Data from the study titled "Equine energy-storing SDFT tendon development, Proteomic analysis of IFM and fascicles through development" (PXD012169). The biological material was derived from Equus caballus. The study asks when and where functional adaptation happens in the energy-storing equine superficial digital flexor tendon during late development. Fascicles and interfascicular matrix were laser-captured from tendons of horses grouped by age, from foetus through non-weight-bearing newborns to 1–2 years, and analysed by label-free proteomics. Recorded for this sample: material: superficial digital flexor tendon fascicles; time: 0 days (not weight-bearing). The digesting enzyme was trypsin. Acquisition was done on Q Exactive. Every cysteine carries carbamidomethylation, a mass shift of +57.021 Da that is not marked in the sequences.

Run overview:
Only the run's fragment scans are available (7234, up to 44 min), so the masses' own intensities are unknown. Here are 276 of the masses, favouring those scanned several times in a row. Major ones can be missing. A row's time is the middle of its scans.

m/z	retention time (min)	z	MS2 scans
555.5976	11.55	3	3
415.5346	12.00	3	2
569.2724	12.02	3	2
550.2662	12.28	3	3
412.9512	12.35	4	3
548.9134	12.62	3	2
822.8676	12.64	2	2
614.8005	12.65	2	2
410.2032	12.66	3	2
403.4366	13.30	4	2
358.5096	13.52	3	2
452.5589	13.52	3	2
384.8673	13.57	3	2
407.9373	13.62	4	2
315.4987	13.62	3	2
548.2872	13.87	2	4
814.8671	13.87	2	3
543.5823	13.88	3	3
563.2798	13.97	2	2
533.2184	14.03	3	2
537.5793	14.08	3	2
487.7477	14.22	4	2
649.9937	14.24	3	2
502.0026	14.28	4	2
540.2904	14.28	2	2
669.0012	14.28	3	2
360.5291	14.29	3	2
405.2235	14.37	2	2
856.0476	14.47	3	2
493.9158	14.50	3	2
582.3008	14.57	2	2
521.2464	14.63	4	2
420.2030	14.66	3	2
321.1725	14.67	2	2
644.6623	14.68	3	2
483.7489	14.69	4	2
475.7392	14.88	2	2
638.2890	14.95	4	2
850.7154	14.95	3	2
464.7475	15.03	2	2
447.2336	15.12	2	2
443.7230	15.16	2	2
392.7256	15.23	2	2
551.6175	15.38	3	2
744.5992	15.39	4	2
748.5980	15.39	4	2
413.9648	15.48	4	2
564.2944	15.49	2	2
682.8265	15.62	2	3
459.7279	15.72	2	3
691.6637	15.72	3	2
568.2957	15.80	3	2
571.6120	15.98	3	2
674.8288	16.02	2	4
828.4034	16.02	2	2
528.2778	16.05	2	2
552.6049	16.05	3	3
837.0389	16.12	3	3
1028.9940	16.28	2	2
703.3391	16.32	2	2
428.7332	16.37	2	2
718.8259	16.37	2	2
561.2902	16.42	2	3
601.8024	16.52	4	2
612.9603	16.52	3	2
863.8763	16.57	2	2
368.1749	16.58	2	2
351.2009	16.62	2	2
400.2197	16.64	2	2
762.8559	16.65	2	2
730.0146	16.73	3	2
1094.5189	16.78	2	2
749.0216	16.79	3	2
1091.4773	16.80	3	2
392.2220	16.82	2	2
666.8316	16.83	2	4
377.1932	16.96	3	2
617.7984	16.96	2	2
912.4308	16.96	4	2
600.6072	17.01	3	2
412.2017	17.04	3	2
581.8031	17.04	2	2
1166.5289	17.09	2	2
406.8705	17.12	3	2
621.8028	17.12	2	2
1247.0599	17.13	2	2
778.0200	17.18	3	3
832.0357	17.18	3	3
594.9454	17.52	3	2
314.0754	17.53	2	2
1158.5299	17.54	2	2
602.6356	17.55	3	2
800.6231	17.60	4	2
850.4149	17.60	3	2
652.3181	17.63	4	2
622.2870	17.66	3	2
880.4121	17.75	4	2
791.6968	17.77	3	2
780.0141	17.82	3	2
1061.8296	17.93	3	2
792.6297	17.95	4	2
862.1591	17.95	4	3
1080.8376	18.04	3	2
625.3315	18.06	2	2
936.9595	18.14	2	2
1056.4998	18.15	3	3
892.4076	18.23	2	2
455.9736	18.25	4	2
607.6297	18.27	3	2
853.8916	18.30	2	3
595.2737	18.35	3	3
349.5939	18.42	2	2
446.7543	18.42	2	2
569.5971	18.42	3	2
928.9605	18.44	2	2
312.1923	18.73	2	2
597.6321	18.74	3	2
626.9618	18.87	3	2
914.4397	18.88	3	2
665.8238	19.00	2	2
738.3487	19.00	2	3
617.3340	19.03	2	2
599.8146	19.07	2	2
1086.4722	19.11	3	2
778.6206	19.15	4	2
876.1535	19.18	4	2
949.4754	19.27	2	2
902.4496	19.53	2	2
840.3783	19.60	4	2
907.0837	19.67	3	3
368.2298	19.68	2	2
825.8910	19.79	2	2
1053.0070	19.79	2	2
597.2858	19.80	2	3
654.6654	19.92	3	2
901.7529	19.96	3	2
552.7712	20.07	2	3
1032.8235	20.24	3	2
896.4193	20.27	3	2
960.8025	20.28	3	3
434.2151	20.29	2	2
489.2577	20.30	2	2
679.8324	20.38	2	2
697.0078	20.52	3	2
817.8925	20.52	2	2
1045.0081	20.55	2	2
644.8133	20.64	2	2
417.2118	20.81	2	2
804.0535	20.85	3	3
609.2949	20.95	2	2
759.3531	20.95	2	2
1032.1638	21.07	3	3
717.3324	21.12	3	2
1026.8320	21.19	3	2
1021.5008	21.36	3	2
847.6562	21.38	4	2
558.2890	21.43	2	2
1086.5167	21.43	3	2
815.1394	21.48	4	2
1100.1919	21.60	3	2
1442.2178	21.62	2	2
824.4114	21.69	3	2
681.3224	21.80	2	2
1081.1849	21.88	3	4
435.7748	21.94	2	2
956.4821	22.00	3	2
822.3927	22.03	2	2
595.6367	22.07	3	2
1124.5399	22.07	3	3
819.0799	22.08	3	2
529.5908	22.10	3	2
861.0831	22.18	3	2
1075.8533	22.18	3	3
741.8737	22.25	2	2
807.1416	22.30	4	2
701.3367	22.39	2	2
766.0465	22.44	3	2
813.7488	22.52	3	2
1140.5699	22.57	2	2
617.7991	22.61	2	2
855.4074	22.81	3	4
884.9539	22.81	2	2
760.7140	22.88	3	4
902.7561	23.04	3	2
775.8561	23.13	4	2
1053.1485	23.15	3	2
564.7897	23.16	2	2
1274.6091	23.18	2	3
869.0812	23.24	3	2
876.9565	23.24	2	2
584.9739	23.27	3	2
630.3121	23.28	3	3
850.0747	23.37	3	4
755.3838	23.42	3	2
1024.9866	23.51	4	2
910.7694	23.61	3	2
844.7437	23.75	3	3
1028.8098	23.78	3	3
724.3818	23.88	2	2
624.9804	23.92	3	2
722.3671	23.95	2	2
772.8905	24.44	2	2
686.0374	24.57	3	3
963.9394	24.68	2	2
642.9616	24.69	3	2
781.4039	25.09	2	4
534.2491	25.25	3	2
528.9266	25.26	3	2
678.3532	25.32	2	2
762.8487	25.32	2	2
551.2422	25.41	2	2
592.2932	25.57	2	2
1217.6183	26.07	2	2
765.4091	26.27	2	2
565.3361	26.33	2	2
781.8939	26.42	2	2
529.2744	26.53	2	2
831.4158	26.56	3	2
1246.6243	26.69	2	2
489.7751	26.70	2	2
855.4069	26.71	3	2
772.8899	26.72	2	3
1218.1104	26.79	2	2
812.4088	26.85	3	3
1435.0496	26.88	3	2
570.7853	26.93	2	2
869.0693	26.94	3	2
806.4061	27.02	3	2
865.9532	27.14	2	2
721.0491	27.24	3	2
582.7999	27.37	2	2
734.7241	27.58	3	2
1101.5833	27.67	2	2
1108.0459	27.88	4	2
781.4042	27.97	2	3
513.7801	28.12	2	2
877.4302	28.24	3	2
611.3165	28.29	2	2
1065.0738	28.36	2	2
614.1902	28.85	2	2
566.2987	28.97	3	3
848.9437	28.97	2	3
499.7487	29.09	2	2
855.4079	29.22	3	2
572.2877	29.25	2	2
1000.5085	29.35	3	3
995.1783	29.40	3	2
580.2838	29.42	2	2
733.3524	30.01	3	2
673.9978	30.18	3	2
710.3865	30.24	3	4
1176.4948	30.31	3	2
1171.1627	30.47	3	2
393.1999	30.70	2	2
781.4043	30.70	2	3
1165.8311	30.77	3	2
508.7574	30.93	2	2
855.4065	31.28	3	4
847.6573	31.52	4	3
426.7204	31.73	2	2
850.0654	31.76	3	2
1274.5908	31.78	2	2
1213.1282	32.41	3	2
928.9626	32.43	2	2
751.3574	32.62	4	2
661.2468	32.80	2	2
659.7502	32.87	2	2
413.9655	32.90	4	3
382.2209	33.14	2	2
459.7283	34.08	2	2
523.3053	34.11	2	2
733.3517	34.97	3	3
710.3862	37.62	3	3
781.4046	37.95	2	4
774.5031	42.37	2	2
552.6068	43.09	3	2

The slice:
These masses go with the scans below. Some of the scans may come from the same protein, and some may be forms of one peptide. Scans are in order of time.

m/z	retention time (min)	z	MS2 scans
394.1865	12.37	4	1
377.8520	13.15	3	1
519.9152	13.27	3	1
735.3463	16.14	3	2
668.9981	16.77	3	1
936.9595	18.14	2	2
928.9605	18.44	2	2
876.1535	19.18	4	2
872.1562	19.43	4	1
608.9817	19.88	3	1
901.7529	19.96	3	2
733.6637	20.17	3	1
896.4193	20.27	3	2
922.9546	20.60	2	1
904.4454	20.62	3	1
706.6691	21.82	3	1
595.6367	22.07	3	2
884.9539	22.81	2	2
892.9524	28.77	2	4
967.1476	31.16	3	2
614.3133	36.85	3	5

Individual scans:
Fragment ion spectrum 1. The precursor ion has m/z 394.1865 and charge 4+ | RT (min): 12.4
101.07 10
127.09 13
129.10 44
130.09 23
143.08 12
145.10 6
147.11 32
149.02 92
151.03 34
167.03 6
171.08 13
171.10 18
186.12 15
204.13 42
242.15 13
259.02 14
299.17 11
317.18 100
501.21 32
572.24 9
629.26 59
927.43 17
Suggested sequence: GDRGDAGP(ox)KGADGSP(ox)GK
Match probability: 0.35
Competing matches: none found
Marked peaks: 129.10 = y1-H2O, 130.09 = y1-NH3, 143.08 = internal-GP(ox)-CO, 147.11 = y1, 171.08 = internal-GP(ox), 186.12 = y2-H2O, 204.13 = y2, 242.15 = internal-P(ox)K, 299.17 = y3-H2O, 317.18 = y3, 501.21 = b5, 572.24 = b6, 629.26 = b7, 927.43 = b10

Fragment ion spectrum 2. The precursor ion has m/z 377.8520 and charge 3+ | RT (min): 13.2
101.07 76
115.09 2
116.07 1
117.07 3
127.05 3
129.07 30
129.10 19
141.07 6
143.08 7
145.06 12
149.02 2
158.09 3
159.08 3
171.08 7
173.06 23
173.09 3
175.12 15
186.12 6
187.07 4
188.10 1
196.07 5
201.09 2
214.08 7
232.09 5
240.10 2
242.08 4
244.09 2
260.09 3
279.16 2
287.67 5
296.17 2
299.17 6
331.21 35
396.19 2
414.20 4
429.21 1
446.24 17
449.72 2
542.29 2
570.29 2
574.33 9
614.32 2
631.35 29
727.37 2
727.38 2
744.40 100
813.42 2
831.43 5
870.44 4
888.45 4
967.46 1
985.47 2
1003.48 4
Suggested sequence: GADGSP(ox)GKDGVR
Match probability: 0.90
Competing matches: none found
Marked peaks: 101.07 = a2, 117.07 = internal-GS-CO, 127.05 = internal-GS-H2O, 129.07 = b2, 143.08 = internal-P(ox)G-CO, 145.06 = internal-GS, 158.09 = y1-NH3, 159.08 = internal-AD-CO, 171.08 = internal-P(ox)G, 173.06 = internal-DG, 173.09 = internal-SP(ox)-CO, 175.12 = y1, 186.12 = internal-GK, 187.07 = internal-AD, 201.09 = internal-SP(ox), 242.08 = internal-DGS-H2O, 244.09 = b3, 260.09 = internal-DGS, 279.16 = y5-NH3++, 287.67 = y5++, 299.17 = internal-P(ox)GK, 331.21 = y3, 414.20 = internal-P(ox)GKD, 429.21 = y4-NH3, 446.24 = y4, 570.29 = internal-P(ox)GKDGV, 574.33 = y5, 614.32 = y6-NH3, 631.35 = y6, 727.37 = y7-NH3, 744.40 = y7, 813.42 = y8-H2O, 831.43 = y8, 870.44 = y9-H2O, 888.45 = y9, 985.47 = y10-H2O, 1003.48 = y10

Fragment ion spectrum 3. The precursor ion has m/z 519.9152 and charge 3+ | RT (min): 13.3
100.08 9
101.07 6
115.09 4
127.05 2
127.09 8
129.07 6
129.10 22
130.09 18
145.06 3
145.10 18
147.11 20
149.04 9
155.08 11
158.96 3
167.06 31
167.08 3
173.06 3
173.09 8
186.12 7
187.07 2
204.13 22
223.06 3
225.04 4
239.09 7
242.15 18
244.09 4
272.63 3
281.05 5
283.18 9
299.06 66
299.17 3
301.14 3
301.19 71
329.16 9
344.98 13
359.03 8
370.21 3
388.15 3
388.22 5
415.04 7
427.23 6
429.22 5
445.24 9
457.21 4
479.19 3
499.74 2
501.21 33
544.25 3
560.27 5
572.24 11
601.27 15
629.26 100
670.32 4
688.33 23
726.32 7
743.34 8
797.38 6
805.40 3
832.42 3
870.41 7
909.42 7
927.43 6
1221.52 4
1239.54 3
Suggested sequence: unassigned

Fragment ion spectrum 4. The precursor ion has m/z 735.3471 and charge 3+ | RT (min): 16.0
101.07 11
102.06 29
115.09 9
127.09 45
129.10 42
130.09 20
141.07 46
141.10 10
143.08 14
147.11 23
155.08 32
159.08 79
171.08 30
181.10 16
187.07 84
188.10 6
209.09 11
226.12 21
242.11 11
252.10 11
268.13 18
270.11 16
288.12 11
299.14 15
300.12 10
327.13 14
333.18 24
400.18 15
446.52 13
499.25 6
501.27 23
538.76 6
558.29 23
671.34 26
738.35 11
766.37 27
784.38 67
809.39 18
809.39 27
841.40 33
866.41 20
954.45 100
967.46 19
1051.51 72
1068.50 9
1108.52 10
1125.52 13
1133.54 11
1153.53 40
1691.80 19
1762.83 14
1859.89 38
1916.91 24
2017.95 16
Suggested sequence: GETGPAGRP(ox)GEAGPP(ox)GP(ox)P(ox)GPAGEK
Match probability: 0.65
Competing matches: none found
Marked peaks: 102.06 = immonium E, 127.09 = internal-GP-CO, 129.10 = y1-H2O, 130.09 = y1-NH3, 143.08 = internal-P(ox)G-CO, 147.11 = y1, 155.08 = internal-GP, 159.08 = a2, 171.08 = internal-P(ox)G, 187.07 = b2, 226.12 = internal-GPA, 268.13 = internal-GPP(ox), 270.11 = b3-H2O, 288.12 = b3, 300.12 = internal-P(ox)GE, 327.13 = b4-H2O, 333.18 = y3, 501.27 = y5, 558.29 = y6, 671.34 = y7, 766.37 = y8-H2O, 784.38 = y8, 841.40 = y9, 954.45 = y10, 1051.51 = y11, 1108.52 = y12, 1125.52 = a13, 1153.53 = b13, 1691.80 = y18, 1762.83 = y19, 1859.89 = y20, 1916.91 = y21, 2017.95 = y22

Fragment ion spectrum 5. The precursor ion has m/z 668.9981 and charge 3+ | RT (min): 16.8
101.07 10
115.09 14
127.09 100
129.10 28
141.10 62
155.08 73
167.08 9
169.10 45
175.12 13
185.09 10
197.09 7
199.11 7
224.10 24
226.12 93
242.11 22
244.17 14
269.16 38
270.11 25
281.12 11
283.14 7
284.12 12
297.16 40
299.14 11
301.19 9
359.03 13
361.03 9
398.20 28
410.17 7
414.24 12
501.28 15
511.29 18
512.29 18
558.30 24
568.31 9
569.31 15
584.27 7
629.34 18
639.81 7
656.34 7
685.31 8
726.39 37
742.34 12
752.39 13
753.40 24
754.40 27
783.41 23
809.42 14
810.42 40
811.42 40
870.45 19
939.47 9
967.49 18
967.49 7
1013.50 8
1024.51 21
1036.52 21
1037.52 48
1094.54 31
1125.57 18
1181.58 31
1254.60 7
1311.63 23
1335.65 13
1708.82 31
Suggested sequence: PAGAPGDKGETGPSGPAGPTGAR
Match probability: 0.99
Competing matches: none found
Marked peaks: 141.10 = a2, 169.10 = b2, 175.12 = y1, 224.10 = internal-GPS-H2O, 226.12 = b3, 242.11 = internal-GPS, 269.16 = a4, 270.11 = internal-PGD, 283.14 = internal-GAPG, 297.16 = b4, 299.14 = internal-GPSG, 398.20 = internal-PGDK, 501.28 = y5, 558.30 = y6, 584.27 = internal-PGDKGE, 629.34 = y7, 726.39 = y8, 783.41 = y9, 870.45 = y10, 967.49 = y11, 1024.51 = y12, 1125.57 = y13, 1254.60 = y14, 1311.63 = y15, 1708.82 = y19

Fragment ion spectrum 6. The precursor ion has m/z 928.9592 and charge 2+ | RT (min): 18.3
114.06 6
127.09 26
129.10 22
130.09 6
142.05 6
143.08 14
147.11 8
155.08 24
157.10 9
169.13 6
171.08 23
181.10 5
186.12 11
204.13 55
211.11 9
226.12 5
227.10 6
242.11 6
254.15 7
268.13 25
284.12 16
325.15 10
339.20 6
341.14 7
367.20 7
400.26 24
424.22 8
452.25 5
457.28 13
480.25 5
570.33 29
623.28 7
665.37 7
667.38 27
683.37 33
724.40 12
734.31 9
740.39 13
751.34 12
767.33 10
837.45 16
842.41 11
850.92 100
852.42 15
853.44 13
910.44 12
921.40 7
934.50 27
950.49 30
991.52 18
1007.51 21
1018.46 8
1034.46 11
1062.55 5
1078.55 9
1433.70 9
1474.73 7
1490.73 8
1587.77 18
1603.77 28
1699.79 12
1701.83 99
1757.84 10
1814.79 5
Suggested sequence: VGPP(ox)GPSGNAGPP(ox)GP(ox)P(ox)GPVGK
Match probability: 0.45
Competing matches: VGPP(ox)GPSGNAGP(ox)P(ox)GPP(ox)GPVGK 0.15; VGPP(ox)GP(ox)SGNAGPP(ox)GPP(ox)GPVGK 0.10
Marked peaks, taking the likeliest candidate: 127.09 = internal-GP-CO, 129.10 = a2, 130.09 = y1-NH3, 143.08 = internal-P(ox)G-CO, 147.11 = y1, 155.08 = internal-GP, 157.10 = b2, 171.08 = internal-P(ox)G, 186.12 = y2-H2O, 204.13 = y2, 211.11 = internal-PP(ox), 226.12 = internal-AGP, 227.10 = internal-P(ox)P(ox), 242.11 = internal-GPS, 254.15 = b3, 268.13 = internal-GPP(ox), 284.12 = internal-P(ox)GP(ox), 325.15 = internal-GPP(ox)G, 339.20 = a4, 341.14 = internal-GP(ox)P(ox)G, 367.20 = b4, 400.26 = y4, 424.22 = b5, 457.28 = y5, 480.25 = internal-P(ox)P(ox)GPV, 570.33 = y6, 683.37 = y7, 740.39 = y8, 842.41 = y19-NH3++, 850.92 = y19++, 853.44 = y9, 950.49 = y10, 1007.51 = y11, 1078.55 = y12, 1433.70 = y16, 1490.73 = y17, 1603.77 = y18, 1757.84 = y20

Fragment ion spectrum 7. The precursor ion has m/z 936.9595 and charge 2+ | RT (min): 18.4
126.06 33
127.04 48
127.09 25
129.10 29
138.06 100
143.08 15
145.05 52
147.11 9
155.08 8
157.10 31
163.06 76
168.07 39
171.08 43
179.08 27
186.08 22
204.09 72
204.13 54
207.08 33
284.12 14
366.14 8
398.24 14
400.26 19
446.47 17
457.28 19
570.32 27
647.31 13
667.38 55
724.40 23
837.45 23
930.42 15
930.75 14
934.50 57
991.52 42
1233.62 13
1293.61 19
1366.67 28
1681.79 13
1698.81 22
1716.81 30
Suggested sequence: VGP(ox)P(ox)GP(ox)SGNAGPP(ox)GPP(ox)GPVGK
Match probability: 0.70
Competing matches: none found
Marked peaks: 129.10 = a2, 147.11 = y1, 157.10 = b2, 204.13 = y2, 284.12 = internal-GP(ox)P(ox), 400.26 = y4, 457.28 = y5, 570.32 = y6, 667.38 = y7, 724.40 = y8, 837.45 = y9, 934.50 = y10, 991.52 = y11, 1233.62 = y14, 1698.81 = y19-H2O, 1716.81 = y19

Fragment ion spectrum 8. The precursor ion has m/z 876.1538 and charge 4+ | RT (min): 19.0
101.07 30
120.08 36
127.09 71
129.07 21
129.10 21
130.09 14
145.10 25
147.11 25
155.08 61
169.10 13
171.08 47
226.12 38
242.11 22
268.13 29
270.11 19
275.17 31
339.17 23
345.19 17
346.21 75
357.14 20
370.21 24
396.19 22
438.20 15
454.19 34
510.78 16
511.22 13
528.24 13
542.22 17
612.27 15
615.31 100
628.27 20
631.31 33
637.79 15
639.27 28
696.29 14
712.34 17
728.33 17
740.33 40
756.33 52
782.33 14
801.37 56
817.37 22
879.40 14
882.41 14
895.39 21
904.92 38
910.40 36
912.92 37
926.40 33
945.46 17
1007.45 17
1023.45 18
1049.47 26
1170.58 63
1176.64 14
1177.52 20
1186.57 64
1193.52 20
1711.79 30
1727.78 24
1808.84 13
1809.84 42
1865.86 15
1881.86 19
Suggested sequence: no peptide assigned

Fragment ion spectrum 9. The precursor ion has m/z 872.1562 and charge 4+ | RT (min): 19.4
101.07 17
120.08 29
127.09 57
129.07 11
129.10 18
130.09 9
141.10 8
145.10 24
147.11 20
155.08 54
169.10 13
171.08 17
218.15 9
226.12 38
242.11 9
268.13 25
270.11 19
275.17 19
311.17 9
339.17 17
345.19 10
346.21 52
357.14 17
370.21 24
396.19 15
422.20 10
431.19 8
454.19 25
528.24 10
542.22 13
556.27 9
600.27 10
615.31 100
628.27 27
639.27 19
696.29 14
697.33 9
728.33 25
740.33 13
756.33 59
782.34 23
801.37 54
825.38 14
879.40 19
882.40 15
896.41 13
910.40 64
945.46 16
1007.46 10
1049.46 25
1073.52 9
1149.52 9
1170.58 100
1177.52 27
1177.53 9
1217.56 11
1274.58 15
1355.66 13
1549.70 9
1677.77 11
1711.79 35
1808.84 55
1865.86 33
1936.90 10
Suggested sequence: no peptide assigned

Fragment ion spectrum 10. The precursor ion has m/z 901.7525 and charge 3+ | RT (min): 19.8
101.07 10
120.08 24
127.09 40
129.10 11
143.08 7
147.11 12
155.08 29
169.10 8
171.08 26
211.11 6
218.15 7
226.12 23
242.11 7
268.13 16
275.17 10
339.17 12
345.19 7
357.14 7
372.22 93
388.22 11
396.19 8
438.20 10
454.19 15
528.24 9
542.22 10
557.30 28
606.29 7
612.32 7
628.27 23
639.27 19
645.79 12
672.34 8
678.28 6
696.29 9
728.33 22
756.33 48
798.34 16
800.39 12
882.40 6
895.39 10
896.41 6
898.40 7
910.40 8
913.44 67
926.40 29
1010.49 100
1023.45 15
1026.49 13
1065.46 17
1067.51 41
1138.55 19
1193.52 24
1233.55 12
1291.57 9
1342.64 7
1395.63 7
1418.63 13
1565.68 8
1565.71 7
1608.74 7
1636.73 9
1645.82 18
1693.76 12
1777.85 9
Suggested sequence: GAP(ox)GDRGEP(ox)GPP(ox)GPAGFAGPP(ox)GADGQPGAK
Match probability: 0.75
Competing matches: none found
Marked peaks: 101.07 = a2, 120.08 = immonium F, 127.09 = internal-GP-CO, 129.10 = y1-H2O, 143.08 = internal-P(ox)G-CO, 147.11 = y1, 155.08 = internal-GP, 169.10 = internal-PA, 171.08 = internal-P(ox)G, 211.11 = internal-PP(ox), 218.15 = y2, 226.12 = internal-QP, 242.11 = b3, 268.13 = internal-P(ox)GP, 275.17 = y3, 339.17 = internal-P(ox)GPA, 357.14 = internal-AP(ox)GD, 372.22 = y4, 396.19 = internal-P(ox)GPAG, 438.20 = internal-P(ox)GPP(ox)G, 454.19 = internal-PP(ox)GAD, 542.22 = internal-P(ox)GADGQ, 557.30 = y6, 628.27 = internal-P(ox)GDRGE, 645.79 = b14++, 672.34 = y7, 728.33 = a8, 756.33 = b8, 800.39 = y9, 896.41 = y10-NH3, 898.40 = a10, 913.44 = y10, 926.40 = b10, 1010.49 = y11, 1023.45 = b11, 1065.46 = b24-NH3++, 1067.51 = y12, 1138.55 = y13, 1193.52 = b13, 1342.64 = y15, 1418.63 = b16, 1565.71 = b17, 1608.74 = a18, 1636.73 = b18, 1693.76 = b19, 1777.85 = y20

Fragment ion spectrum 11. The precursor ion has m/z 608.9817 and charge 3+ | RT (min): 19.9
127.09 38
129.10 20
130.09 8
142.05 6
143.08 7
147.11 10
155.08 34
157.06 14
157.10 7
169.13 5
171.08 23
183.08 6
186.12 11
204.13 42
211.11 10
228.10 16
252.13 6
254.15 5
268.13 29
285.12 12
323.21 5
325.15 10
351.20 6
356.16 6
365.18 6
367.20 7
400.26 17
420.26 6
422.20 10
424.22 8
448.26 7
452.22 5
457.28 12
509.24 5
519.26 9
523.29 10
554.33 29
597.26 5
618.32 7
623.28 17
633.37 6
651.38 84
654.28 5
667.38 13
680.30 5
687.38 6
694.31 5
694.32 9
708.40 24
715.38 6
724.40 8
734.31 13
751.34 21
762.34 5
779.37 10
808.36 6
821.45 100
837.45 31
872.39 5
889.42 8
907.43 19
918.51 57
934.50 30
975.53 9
Suggested sequence: VGPP(ox)GPSGNAGPP(ox)GPPGPVGK
Match probability: 0.70
Competing matches: none found
Marked peaks: 127.09 = internal-GP-CO, 129.10 = a2, 130.09 = y1-NH3, 143.08 = internal-P(ox)G-CO, 147.11 = y1, 155.08 = internal-GP, 157.10 = b2, 171.08 = internal-P(ox)G, 186.12 = y2-H2O, 204.13 = y2, 211.11 = internal-PP(ox), 252.13 = internal-GPP, 254.15 = b3, 268.13 = internal-GPP(ox), 325.15 = internal-GPP(ox)G, 351.20 = internal-PGPV, 356.16 = internal-PSGN, 365.18 = internal-PP(ox)GP, 367.20 = b4, 400.26 = y4, 422.20 = internal-P(ox)GPPG, 424.22 = b5, 448.26 = internal-PPGPV, 452.22 = internal-PP(ox)GPS, 457.28 = y5, 509.24 = internal-PP(ox)GPSG, 519.26 = internal-PP(ox)GPPG, 554.33 = y6, 651.38 = y7, 708.40 = y8, 762.34 = b9-NH3, 779.37 = b9, 821.45 = y9, 889.42 = b11-H2O, 907.43 = b11, 918.51 = y10, 975.53 = y11

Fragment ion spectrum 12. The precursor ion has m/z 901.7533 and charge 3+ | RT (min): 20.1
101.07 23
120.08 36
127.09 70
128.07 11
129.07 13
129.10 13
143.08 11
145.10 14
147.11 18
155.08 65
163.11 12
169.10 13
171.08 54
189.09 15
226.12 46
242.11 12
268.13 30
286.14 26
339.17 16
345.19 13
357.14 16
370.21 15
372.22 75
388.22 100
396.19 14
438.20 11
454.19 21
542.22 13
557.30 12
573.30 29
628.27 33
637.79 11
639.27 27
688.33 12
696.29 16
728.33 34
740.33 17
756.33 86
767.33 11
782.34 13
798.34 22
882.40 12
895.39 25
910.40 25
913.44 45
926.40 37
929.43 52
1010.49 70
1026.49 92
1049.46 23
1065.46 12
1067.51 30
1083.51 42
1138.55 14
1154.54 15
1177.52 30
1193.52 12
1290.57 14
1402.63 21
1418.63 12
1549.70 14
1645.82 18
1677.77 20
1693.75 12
Suggested sequence: GAP(ox)GDRGEP(ox)GPPGPAGFAGPP(ox)GADGQP(ox)GAK
Match probability: 0.50
Competing matches: GAP(ox)GDRGEPGPP(ox)GPAGFAGPP(ox)GADGQP(ox)GAK 0.15
Marked peaks, taking the likeliest candidate: 101.07 = a2, 120.08 = immonium F, 129.07 = b2, 129.10 = y1-H2O, 147.11 = y1, 226.12 = internal-GPA, 242.11 = b3, 268.13 = internal-P(ox)GP, 339.17 = internal-AGPP(ox), 357.14 = internal-AP(ox)GD, 370.21 = y4-H2O, 388.22 = y4, 454.19 = internal-PP(ox)GAD, 542.22 = internal-P(ox)GADGQ, 573.30 = y6, 628.27 = internal-P(ox)GDRGE, 637.79 = b14++, 688.33 = y7, 728.33 = a8, 756.33 = b8, 926.40 = b10, 929.43 = y10, 1026.49 = y11, 1083.51 = y12, 1154.54 = y13, 1177.52 = b13, 1402.63 = b16, 1549.70 = b17, 1677.77 = b19

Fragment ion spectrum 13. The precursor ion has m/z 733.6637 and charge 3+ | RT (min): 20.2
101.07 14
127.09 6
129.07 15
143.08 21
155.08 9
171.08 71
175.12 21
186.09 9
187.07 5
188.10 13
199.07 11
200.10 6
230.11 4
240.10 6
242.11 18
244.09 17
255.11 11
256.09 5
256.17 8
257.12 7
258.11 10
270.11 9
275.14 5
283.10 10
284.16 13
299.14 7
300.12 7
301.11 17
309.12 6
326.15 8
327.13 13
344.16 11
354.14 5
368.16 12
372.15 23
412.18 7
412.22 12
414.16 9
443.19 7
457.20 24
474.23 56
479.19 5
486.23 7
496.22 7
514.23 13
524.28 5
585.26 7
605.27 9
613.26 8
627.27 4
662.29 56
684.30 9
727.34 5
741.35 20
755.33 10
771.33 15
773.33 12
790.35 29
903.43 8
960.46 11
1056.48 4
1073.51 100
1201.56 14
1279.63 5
Suggested sequence: GDAGAP(ox)GAP(ox)GSQGAP(ox)GLQGMP(ox)GER
Match probability: 0.70
Competing matches: none found
Marked peaks: 101.07 = immonium Q, 129.07 = internal-AG, 143.08 = internal-P(ox)G-CO, 171.08 = internal-P(ox)G, 175.12 = y1, 186.09 = internal-QG, 187.07 = internal-DA, 200.10 = internal-AGA, 240.10 = internal-P(ox)GS-H2O, 242.11 = internal-GAP(ox), 244.09 = b3, 257.12 = internal-QGA, 258.11 = internal-P(ox)GS, 283.10 = b4-H2O, 284.16 = internal-P(ox)GL, 299.14 = internal-GAP(ox)G, 300.12 = internal-P(ox)GE, 301.11 = b4, 344.16 = y3-NH3, 354.14 = b5-H2O, 372.15 = b5, 412.18 = internal-P(ox)GAP(ox)G, 412.22 = internal-P(ox)GLQ, 443.19 = internal-P(ox)GSQG, 457.20 = y4-NH3, 474.23 = y4, 514.23 = internal-P(ox)GSQGA, 585.26 = a8, 605.27 = y5, 613.26 = b8, 662.29 = y6, 773.33 = y7-NH3, 790.35 = y7, 903.43 = y8, 960.46 = y9, 1056.48 = y10-NH3, 1073.51 = y10, 1201.56 = y12

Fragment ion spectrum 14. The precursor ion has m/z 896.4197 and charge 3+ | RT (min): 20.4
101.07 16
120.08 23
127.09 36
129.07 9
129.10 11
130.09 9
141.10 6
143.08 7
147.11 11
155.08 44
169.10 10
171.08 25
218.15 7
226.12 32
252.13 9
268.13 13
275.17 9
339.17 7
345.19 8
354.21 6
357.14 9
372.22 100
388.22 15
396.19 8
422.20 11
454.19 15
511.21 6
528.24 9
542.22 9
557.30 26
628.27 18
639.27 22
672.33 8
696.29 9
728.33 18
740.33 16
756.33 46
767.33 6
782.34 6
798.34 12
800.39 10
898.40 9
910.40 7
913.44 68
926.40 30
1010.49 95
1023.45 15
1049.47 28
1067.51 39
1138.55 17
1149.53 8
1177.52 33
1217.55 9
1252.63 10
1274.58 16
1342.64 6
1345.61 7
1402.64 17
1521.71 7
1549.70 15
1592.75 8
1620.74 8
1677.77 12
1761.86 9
Suggested sequence: GAP(ox)GDRGEP(ox)GPPGPAGFAGPP(ox)GADGQPGAK
Match probability: 0.50
Competing matches: none found
Marked peaks: 101.07 = a2, 120.08 = immonium F, 127.09 = internal-GP-CO, 129.07 = b2, 129.10 = y1-H2O, 130.09 = y1-NH3, 141.10 = internal-PA-CO, 143.08 = internal-P(ox)G-CO, 147.11 = y1, 155.08 = internal-GP, 169.10 = internal-PA, 171.08 = internal-P(ox)G, 218.15 = y2, 226.12 = internal-QP, 252.13 = internal-GPP, 268.13 = internal-P(ox)GP, 275.17 = y3, 339.17 = internal-AGPP(ox), 354.21 = y4-H2O, 357.14 = internal-AP(ox)GD, 372.22 = y4, 422.20 = internal-P(ox)GPPG, 454.19 = internal-PP(ox)GAD, 511.21 = internal-PP(ox)GADG, 542.22 = internal-P(ox)GADGQ, 557.30 = y6, 628.27 = internal-P(ox)GDRGE, 672.33 = y7, 728.33 = a8, 756.33 = b8, 800.39 = y9, 898.40 = a10, 913.44 = y10, 926.40 = b10, 1010.49 = y11, 1023.45 = b11, 1067.51 = y12, 1138.55 = y13, 1149.53 = a13, 1177.52 = b13, 1274.58 = b14, 1342.64 = y15, 1345.61 = b15, 1402.64 = b16, 1521.71 = a17, 1549.70 = b17, 1592.75 = a18, 1620.74 = b18, 1677.77 = b19, 1761.86 = y20

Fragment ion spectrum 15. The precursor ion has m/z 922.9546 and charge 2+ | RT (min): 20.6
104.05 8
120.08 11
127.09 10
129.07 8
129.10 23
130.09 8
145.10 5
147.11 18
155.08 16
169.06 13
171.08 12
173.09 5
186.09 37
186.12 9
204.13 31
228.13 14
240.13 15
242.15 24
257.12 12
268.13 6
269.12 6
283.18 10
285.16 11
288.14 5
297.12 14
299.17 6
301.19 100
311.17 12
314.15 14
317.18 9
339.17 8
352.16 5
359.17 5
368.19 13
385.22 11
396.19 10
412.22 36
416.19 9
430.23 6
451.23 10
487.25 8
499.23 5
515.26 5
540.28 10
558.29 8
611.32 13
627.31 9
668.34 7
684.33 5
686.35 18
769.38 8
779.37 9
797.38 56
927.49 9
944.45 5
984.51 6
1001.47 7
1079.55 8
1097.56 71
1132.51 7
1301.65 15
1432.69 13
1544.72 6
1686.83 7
Suggested sequence: GQAGVMGFP(ox)GP(ox)KGAAGEPGK
Match probability: 0.75
Competing matches: none found
Marked peaks: 104.05 = immonium M, 120.08 = immonium F, 127.09 = internal-PG-CO, 129.07 = internal-AG, 129.10 = y1-H2O, 130.09 = y1-NH3, 147.11 = y1, 155.08 = internal-PG, 169.06 = b2-NH3, 171.08 = internal-P(ox)G, 186.09 = b2, 186.12 = y2-H2O, 204.13 = y2, 228.13 = internal-AGV, 242.15 = internal-P(ox)K, 257.12 = b3, 283.18 = y3-H2O, 288.14 = internal-GVM, 297.12 = b4-NH3, 299.17 = internal-GP(ox)K, 301.19 = y3, 314.15 = b4, 359.17 = internal-AGVM, 396.19 = b5-NH3, 412.22 = y4-H2O, 430.23 = y4, 487.25 = y5, 540.28 = y6-H2O, 558.29 = y6, 611.32 = y7-H2O, 668.34 = y8-H2O, 686.35 = y8, 927.49 = y10, 984.51 = y11, 1079.55 = y12-H2O, 1097.56 = y12, 1301.65 = y14, 1432.69 = y15, 1544.72 = b17

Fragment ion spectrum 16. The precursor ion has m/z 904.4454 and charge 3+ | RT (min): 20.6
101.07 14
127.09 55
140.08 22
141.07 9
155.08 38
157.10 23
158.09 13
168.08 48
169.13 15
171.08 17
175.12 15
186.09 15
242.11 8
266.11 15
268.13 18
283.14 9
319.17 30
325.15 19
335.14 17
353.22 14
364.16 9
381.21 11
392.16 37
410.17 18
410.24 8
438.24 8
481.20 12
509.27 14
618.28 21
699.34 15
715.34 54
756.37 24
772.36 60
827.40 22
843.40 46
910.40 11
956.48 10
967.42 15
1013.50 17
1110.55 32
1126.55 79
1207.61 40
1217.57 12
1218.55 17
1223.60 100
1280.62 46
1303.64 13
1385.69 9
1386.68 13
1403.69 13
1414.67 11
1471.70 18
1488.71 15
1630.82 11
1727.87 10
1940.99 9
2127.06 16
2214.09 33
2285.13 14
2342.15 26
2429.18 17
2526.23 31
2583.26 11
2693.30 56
Suggested sequence: QGPSGASGERGPPGPVGPP(ox)GLAGPP(ox)GESGR
Match probability: 0.70
Competing matches: none found
Marked peaks: 101.07 = a1, 127.09 = internal-GP-CO, 155.08 = internal-GP, 157.10 = internal-VG, 158.09 = a2, 168.08 = b2-H2O, 171.08 = internal-P(ox)G, 175.12 = y1, 186.09 = b2, 242.11 = internal-GPS, 266.11 = b3-NH3, 268.13 = internal-GPP(ox), 283.14 = b3, 319.17 = y3, 325.15 = internal-GPP(ox)G, 381.21 = internal-PP(ox)GL, 410.17 = b5-NH3, 481.20 = b6-NH3, 509.27 = internal-PP(ox)GLAG, 618.28 = y6, 715.34 = y7, 772.36 = y8, 843.40 = y9, 910.40 = b10-NH3, 956.48 = y10, 967.42 = b11-NH3, 1013.50 = y11, 1126.55 = y12, 1217.57 = b14-H2O, 1218.55 = b14-NH3, 1223.60 = y13, 1280.62 = y14, 1414.67 = b16-NH3, 1471.70 = b17-NH3, 1488.71 = b17, 1630.82 = y18, 1727.87 = y19, 1940.99 = y21, 2127.06 = y23, 2214.09 = y24, 2285.13 = y25, 2342.15 = y26, 2429.18 = y27, 2526.23 = y28, 2583.26 = y29

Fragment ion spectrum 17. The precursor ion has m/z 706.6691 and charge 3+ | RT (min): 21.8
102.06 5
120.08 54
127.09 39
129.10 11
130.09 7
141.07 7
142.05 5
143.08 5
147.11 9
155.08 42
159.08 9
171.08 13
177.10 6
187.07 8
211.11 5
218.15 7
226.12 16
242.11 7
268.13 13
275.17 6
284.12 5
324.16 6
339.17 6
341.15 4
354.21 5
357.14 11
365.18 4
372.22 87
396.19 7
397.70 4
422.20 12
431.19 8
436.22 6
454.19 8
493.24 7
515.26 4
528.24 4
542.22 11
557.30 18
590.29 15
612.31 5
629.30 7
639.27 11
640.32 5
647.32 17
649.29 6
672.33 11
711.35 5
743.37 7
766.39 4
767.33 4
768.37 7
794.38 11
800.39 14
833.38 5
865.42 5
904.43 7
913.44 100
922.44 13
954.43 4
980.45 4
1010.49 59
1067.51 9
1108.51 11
Suggested sequence: GEPGPP(ox)GPAGFAGPP(ox)GADGQPGAK
Match probability: 0.30
Competing matches: GEP(ox)GPPGPAGFAGPP(ox)GADGQPGAK 0.30; GEPGP(ox)PGPAGFAGPP(ox)GADGQPGAK 0.10
Marked peaks, taking the likeliest candidate: 102.06 = immonium E, 120.08 = immonium F, 127.09 = internal-PG-CO, 129.10 = y1-H2O, 130.09 = y1-NH3, 143.08 = internal-P(ox)G-CO, 147.11 = y1, 155.08 = internal-PG, 159.08 = a2, 171.08 = internal-P(ox)G, 187.07 = b2, 211.11 = internal-PP(ox), 218.15 = y2, 226.12 = internal-QP, 242.11 = internal-P(ox)GA, 268.13 = internal-GPP(ox), 275.17 = y3, 284.12 = b3, 339.17 = internal-P(ox)GPA, 341.15 = b4, 354.21 = y4-H2O, 357.14 = internal-P(ox)GAD, 365.18 = internal-PGPP(ox), 372.22 = y4, 396.19 = internal-P(ox)GPAG, 422.20 = internal-PGPP(ox)G, 436.22 = internal-PP(ox)GPA, 454.19 = internal-PP(ox)GAD, 493.24 = internal-PP(ox)GPAG, 542.22 = internal-P(ox)GADGQ, 557.30 = y6, 672.33 = y7, 743.37 = y8, 800.39 = y9, 833.38 = b10, 913.44 = y10, 980.45 = b11, 1010.49 = y11, 1067.51 = y12, 1108.51 = b13

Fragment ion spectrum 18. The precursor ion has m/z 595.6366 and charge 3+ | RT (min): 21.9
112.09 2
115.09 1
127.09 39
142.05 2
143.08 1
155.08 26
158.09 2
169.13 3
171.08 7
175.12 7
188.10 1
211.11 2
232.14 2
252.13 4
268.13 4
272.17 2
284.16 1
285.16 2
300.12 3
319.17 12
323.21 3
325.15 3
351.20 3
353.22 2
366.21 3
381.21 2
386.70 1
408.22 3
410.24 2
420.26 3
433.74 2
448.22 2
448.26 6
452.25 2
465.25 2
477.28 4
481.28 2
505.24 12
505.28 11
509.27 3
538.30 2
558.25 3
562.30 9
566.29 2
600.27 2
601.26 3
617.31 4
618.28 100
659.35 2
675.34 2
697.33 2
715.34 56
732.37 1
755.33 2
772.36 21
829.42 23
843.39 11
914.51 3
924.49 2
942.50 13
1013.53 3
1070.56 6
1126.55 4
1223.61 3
Suggested sequence: GPPGPVGPP(ox)GLAGPP(ox)GESGR
Match probability: 0.75
Competing matches: none found
Marked peaks: 112.09 = immonium R-NH3, 127.09 = a2, 143.08 = internal-P(ox)G-CO, 155.08 = b2, 158.09 = y1-NH3, 171.08 = internal-P(ox)G, 175.12 = y1, 211.11 = internal-PP(ox), 232.14 = y2, 252.13 = b3, 268.13 = internal-GPP(ox), 284.16 = internal-P(ox)GL, 300.12 = internal-P(ox)GE, 319.17 = y3, 325.15 = internal-GPP(ox)G, 351.20 = internal-PGPV, 381.21 = internal-PP(ox)GL, 408.22 = internal-PGPVG, 448.22 = y4, 448.26 = internal-PPGPV, 452.25 = internal-PP(ox)GLA, 477.28 = a6, 505.24 = y5, 505.28 = b6, 509.27 = internal-PP(ox)GLAG, 562.30 = b7, 600.27 = y6-H2O, 601.26 = y6-NH3, 618.28 = y6, 659.35 = b8, 697.33 = y7-H2O, 715.34 = y7, 755.33 = y8-NH3, 772.36 = y8, 829.42 = b10, 843.39 = y9, 914.51 = a11, 924.49 = b11-H2O, 942.50 = b11, 1013.53 = b12, 1070.56 = b13, 1126.55 = y12, 1223.61 = y13

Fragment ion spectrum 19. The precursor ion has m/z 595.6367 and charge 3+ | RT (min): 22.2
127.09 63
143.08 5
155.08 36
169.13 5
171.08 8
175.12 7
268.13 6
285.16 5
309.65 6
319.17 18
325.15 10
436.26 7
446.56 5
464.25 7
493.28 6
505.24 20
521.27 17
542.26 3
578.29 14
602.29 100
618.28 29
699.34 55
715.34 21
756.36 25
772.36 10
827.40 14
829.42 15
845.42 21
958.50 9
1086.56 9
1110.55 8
Suggested sequence: GPP(ox)GPVGPP(ox)GLAGPPGESGR
Match probability: 0.65
Competing matches: none found
Marked peaks: 127.09 = a2, 143.08 = internal-P(ox)G-CO, 155.08 = b2, 171.08 = internal-P(ox)G, 175.12 = y1, 268.13 = b3, 319.17 = y3, 325.15 = b4, 464.25 = internal-PP(ox)GPV, 493.28 = a6, 505.24 = y5, 521.27 = b6, 578.29 = b7, 602.29 = y6, 699.34 = y7, 756.36 = y8, 827.40 = y9, 845.42 = b10, 958.50 = b11, 1086.56 = b13, 1110.55 = y12

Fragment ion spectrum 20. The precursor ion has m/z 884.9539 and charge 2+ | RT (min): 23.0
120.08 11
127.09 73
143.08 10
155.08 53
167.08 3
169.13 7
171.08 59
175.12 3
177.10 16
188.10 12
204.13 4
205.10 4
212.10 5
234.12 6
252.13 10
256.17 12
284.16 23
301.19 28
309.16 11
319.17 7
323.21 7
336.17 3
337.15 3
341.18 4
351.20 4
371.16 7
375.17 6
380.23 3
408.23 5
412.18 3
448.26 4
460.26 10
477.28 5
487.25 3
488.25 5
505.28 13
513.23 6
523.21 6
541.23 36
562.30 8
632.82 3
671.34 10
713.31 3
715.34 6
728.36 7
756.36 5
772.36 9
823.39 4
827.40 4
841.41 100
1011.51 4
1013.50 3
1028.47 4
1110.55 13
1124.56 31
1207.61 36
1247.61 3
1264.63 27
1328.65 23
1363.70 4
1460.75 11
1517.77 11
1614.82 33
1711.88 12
Suggested sequence: GPPGPVGPPGLAGPP(ox)GESGR
Match probability: 0.65
Competing matches: none found
Marked peaks: 127.09 = a2, 143.08 = internal-P(ox)G-CO, 155.08 = b2, 171.08 = internal-P(ox)G, 175.12 = y1, 234.12 = b3-H2O, 252.13 = b3, 309.16 = b4, 319.17 = y3, 351.20 = internal-PGPV, 408.23 = internal-PGPVG, 448.26 = internal-PPGPV, 477.28 = a6, 505.28 = b6, 541.23 = internal-PP(ox)GESG, 562.30 = b7, 632.82 = y14++, 715.34 = y7, 772.36 = y8, 1013.50 = y11, 1110.55 = y12, 1207.61 = y13, 1247.61 = y14-NH3, 1264.63 = y14, 1363.70 = y15, 1460.75 = y16, 1517.77 = y17, 1614.82 = y18, 1711.88 = y19

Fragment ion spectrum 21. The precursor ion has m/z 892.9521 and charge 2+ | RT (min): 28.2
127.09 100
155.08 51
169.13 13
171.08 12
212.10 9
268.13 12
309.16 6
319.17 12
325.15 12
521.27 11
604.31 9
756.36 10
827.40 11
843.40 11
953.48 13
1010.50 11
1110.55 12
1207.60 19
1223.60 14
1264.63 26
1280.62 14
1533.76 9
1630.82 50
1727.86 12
Suggested sequence: GPP(ox)GPVGPP(ox)GLAGPPGESGR
Match probability: 0.60
Competing matches: GPPGP(ox)VGPP(ox)GLAGPPGESGR 0.10
Marked peaks, taking the likeliest candidate: 127.09 = a2, 155.08 = b2, 171.08 = internal-P(ox)G, 268.13 = b3, 309.16 = internal-GPPG, 319.17 = y3, 325.15 = b4, 521.27 = b6, 604.31 = y13++, 756.36 = y8, 827.40 = y9, 1110.55 = y12, 1207.60 = y13, 1264.63 = y14, 1630.82 = y18, 1727.86 = y19

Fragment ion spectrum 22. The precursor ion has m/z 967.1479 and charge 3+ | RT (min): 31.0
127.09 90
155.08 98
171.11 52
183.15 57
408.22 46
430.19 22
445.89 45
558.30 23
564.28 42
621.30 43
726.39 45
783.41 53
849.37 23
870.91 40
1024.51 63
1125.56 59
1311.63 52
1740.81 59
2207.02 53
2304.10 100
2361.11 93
Suggested sequence: not identified

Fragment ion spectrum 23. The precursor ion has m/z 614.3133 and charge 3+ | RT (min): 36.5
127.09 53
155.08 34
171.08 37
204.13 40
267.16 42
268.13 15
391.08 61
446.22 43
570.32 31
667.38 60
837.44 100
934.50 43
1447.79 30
Suggested sequence: VGPP(ox)GPSGNAGPP(ox)GPP(ox)GPVGK
Match probability: 0.30
Competing matches: none found
Marked peaks: 127.09 = internal-GP-CO, 155.08 = internal-GP, 171.08 = internal-P(ox)G, 204.13 = y2, 268.13 = internal-GPP(ox), 570.32 = y6, 667.38 = y7, 837.44 = y9, 934.50 = y10

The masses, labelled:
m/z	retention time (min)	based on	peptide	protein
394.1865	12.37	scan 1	GDRGDAGP(ox)KGADGSP(ox)GK (only a guess)	COL1A1, if the peptide is right
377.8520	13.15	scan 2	GADGSP(ox)GKDGVR	COL1A1
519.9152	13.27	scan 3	unknown	-
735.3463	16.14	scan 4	GETGPAGRP(ox)GEAGPP(ox)GP(ox)P(ox)GPAGEK (uncertain)	COL1A1, if the peptide is right
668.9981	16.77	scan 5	PAGAPGDKGETGPSGPAGPTGAR	COL1A1
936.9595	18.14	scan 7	VGP(ox)P(ox)GP(ox)SGNAGPP(ox)GPP(ox)GPVGK (uncertain)	COL1A1, if the peptide is right
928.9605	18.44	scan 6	VGPP(ox)GPSGNAGPP(ox)GP(ox)P(ox)GPVGK (only a guess)	COL1A1, if the peptide is right
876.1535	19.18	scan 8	unknown	-
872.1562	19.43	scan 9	unknown	-
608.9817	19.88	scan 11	VGPP(ox)GPSGNAGPP(ox)GPPGPVGK (uncertain)	COL1A1, if the peptide is right
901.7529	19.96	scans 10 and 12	GAP(ox)GDRGEP(ox)GPP(ox)GPAGFAGPP(ox)GADGQPGAK (uncertain)	COL1A1, if the peptide is right
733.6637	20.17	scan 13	GDAGAP(ox)GAP(ox)GSQGAP(ox)GLQGMP(ox)GER (uncertain)	COL1A1, if the peptide is right
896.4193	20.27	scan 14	GAP(ox)GDRGEP(ox)GPPGPAGFAGPP(ox)GADGQPGAK (uncertain)	COL1A1, if the peptide is right
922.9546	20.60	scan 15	GQAGVMGFP(ox)GP(ox)KGAAGEPGK (uncertain)	COL1A1, if the peptide is right
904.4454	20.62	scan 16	QGPSGASGERGPPGPVGPP(ox)GLAGPP(ox)GESGR (uncertain)	COL1A1, if the peptide is right
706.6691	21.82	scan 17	GEPGPP(ox)GPAGFAGPP(ox)GADGQPGAK (only a guess)	COL1A1, if the peptide is right
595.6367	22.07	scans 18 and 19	GPPGPVGPP(ox)GLAGPP(ox)GESGR (uncertain)	COL1A1, if the peptide is right
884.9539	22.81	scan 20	GPPGPVGPPGLAGPP(ox)GESGR (uncertain)	COL1A1, if the peptide is right
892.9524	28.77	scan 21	GPP(ox)GPVGPP(ox)GLAGPPGESGR (uncertain)	COL1A1, if the peptide is right
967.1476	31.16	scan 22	unknown	-
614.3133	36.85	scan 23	VGPP(ox)GPSGNAGPP(ox)GPP(ox)GPVGK (only a guess)	COL1A1, if the peptide is right

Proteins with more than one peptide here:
- Scans 2 and 5: 2 peptides of Collagen type I alpha 1 chain (COL1A1, A0A9L0RB71). These scans cover residues 743-754 and 765-787 of its 1455 residues. Scans 1, 4, 6, 7, 10, 11, 12, 13, 14, 15, 16, 17, 18, 19, 20, 21 and 23 may belong here too.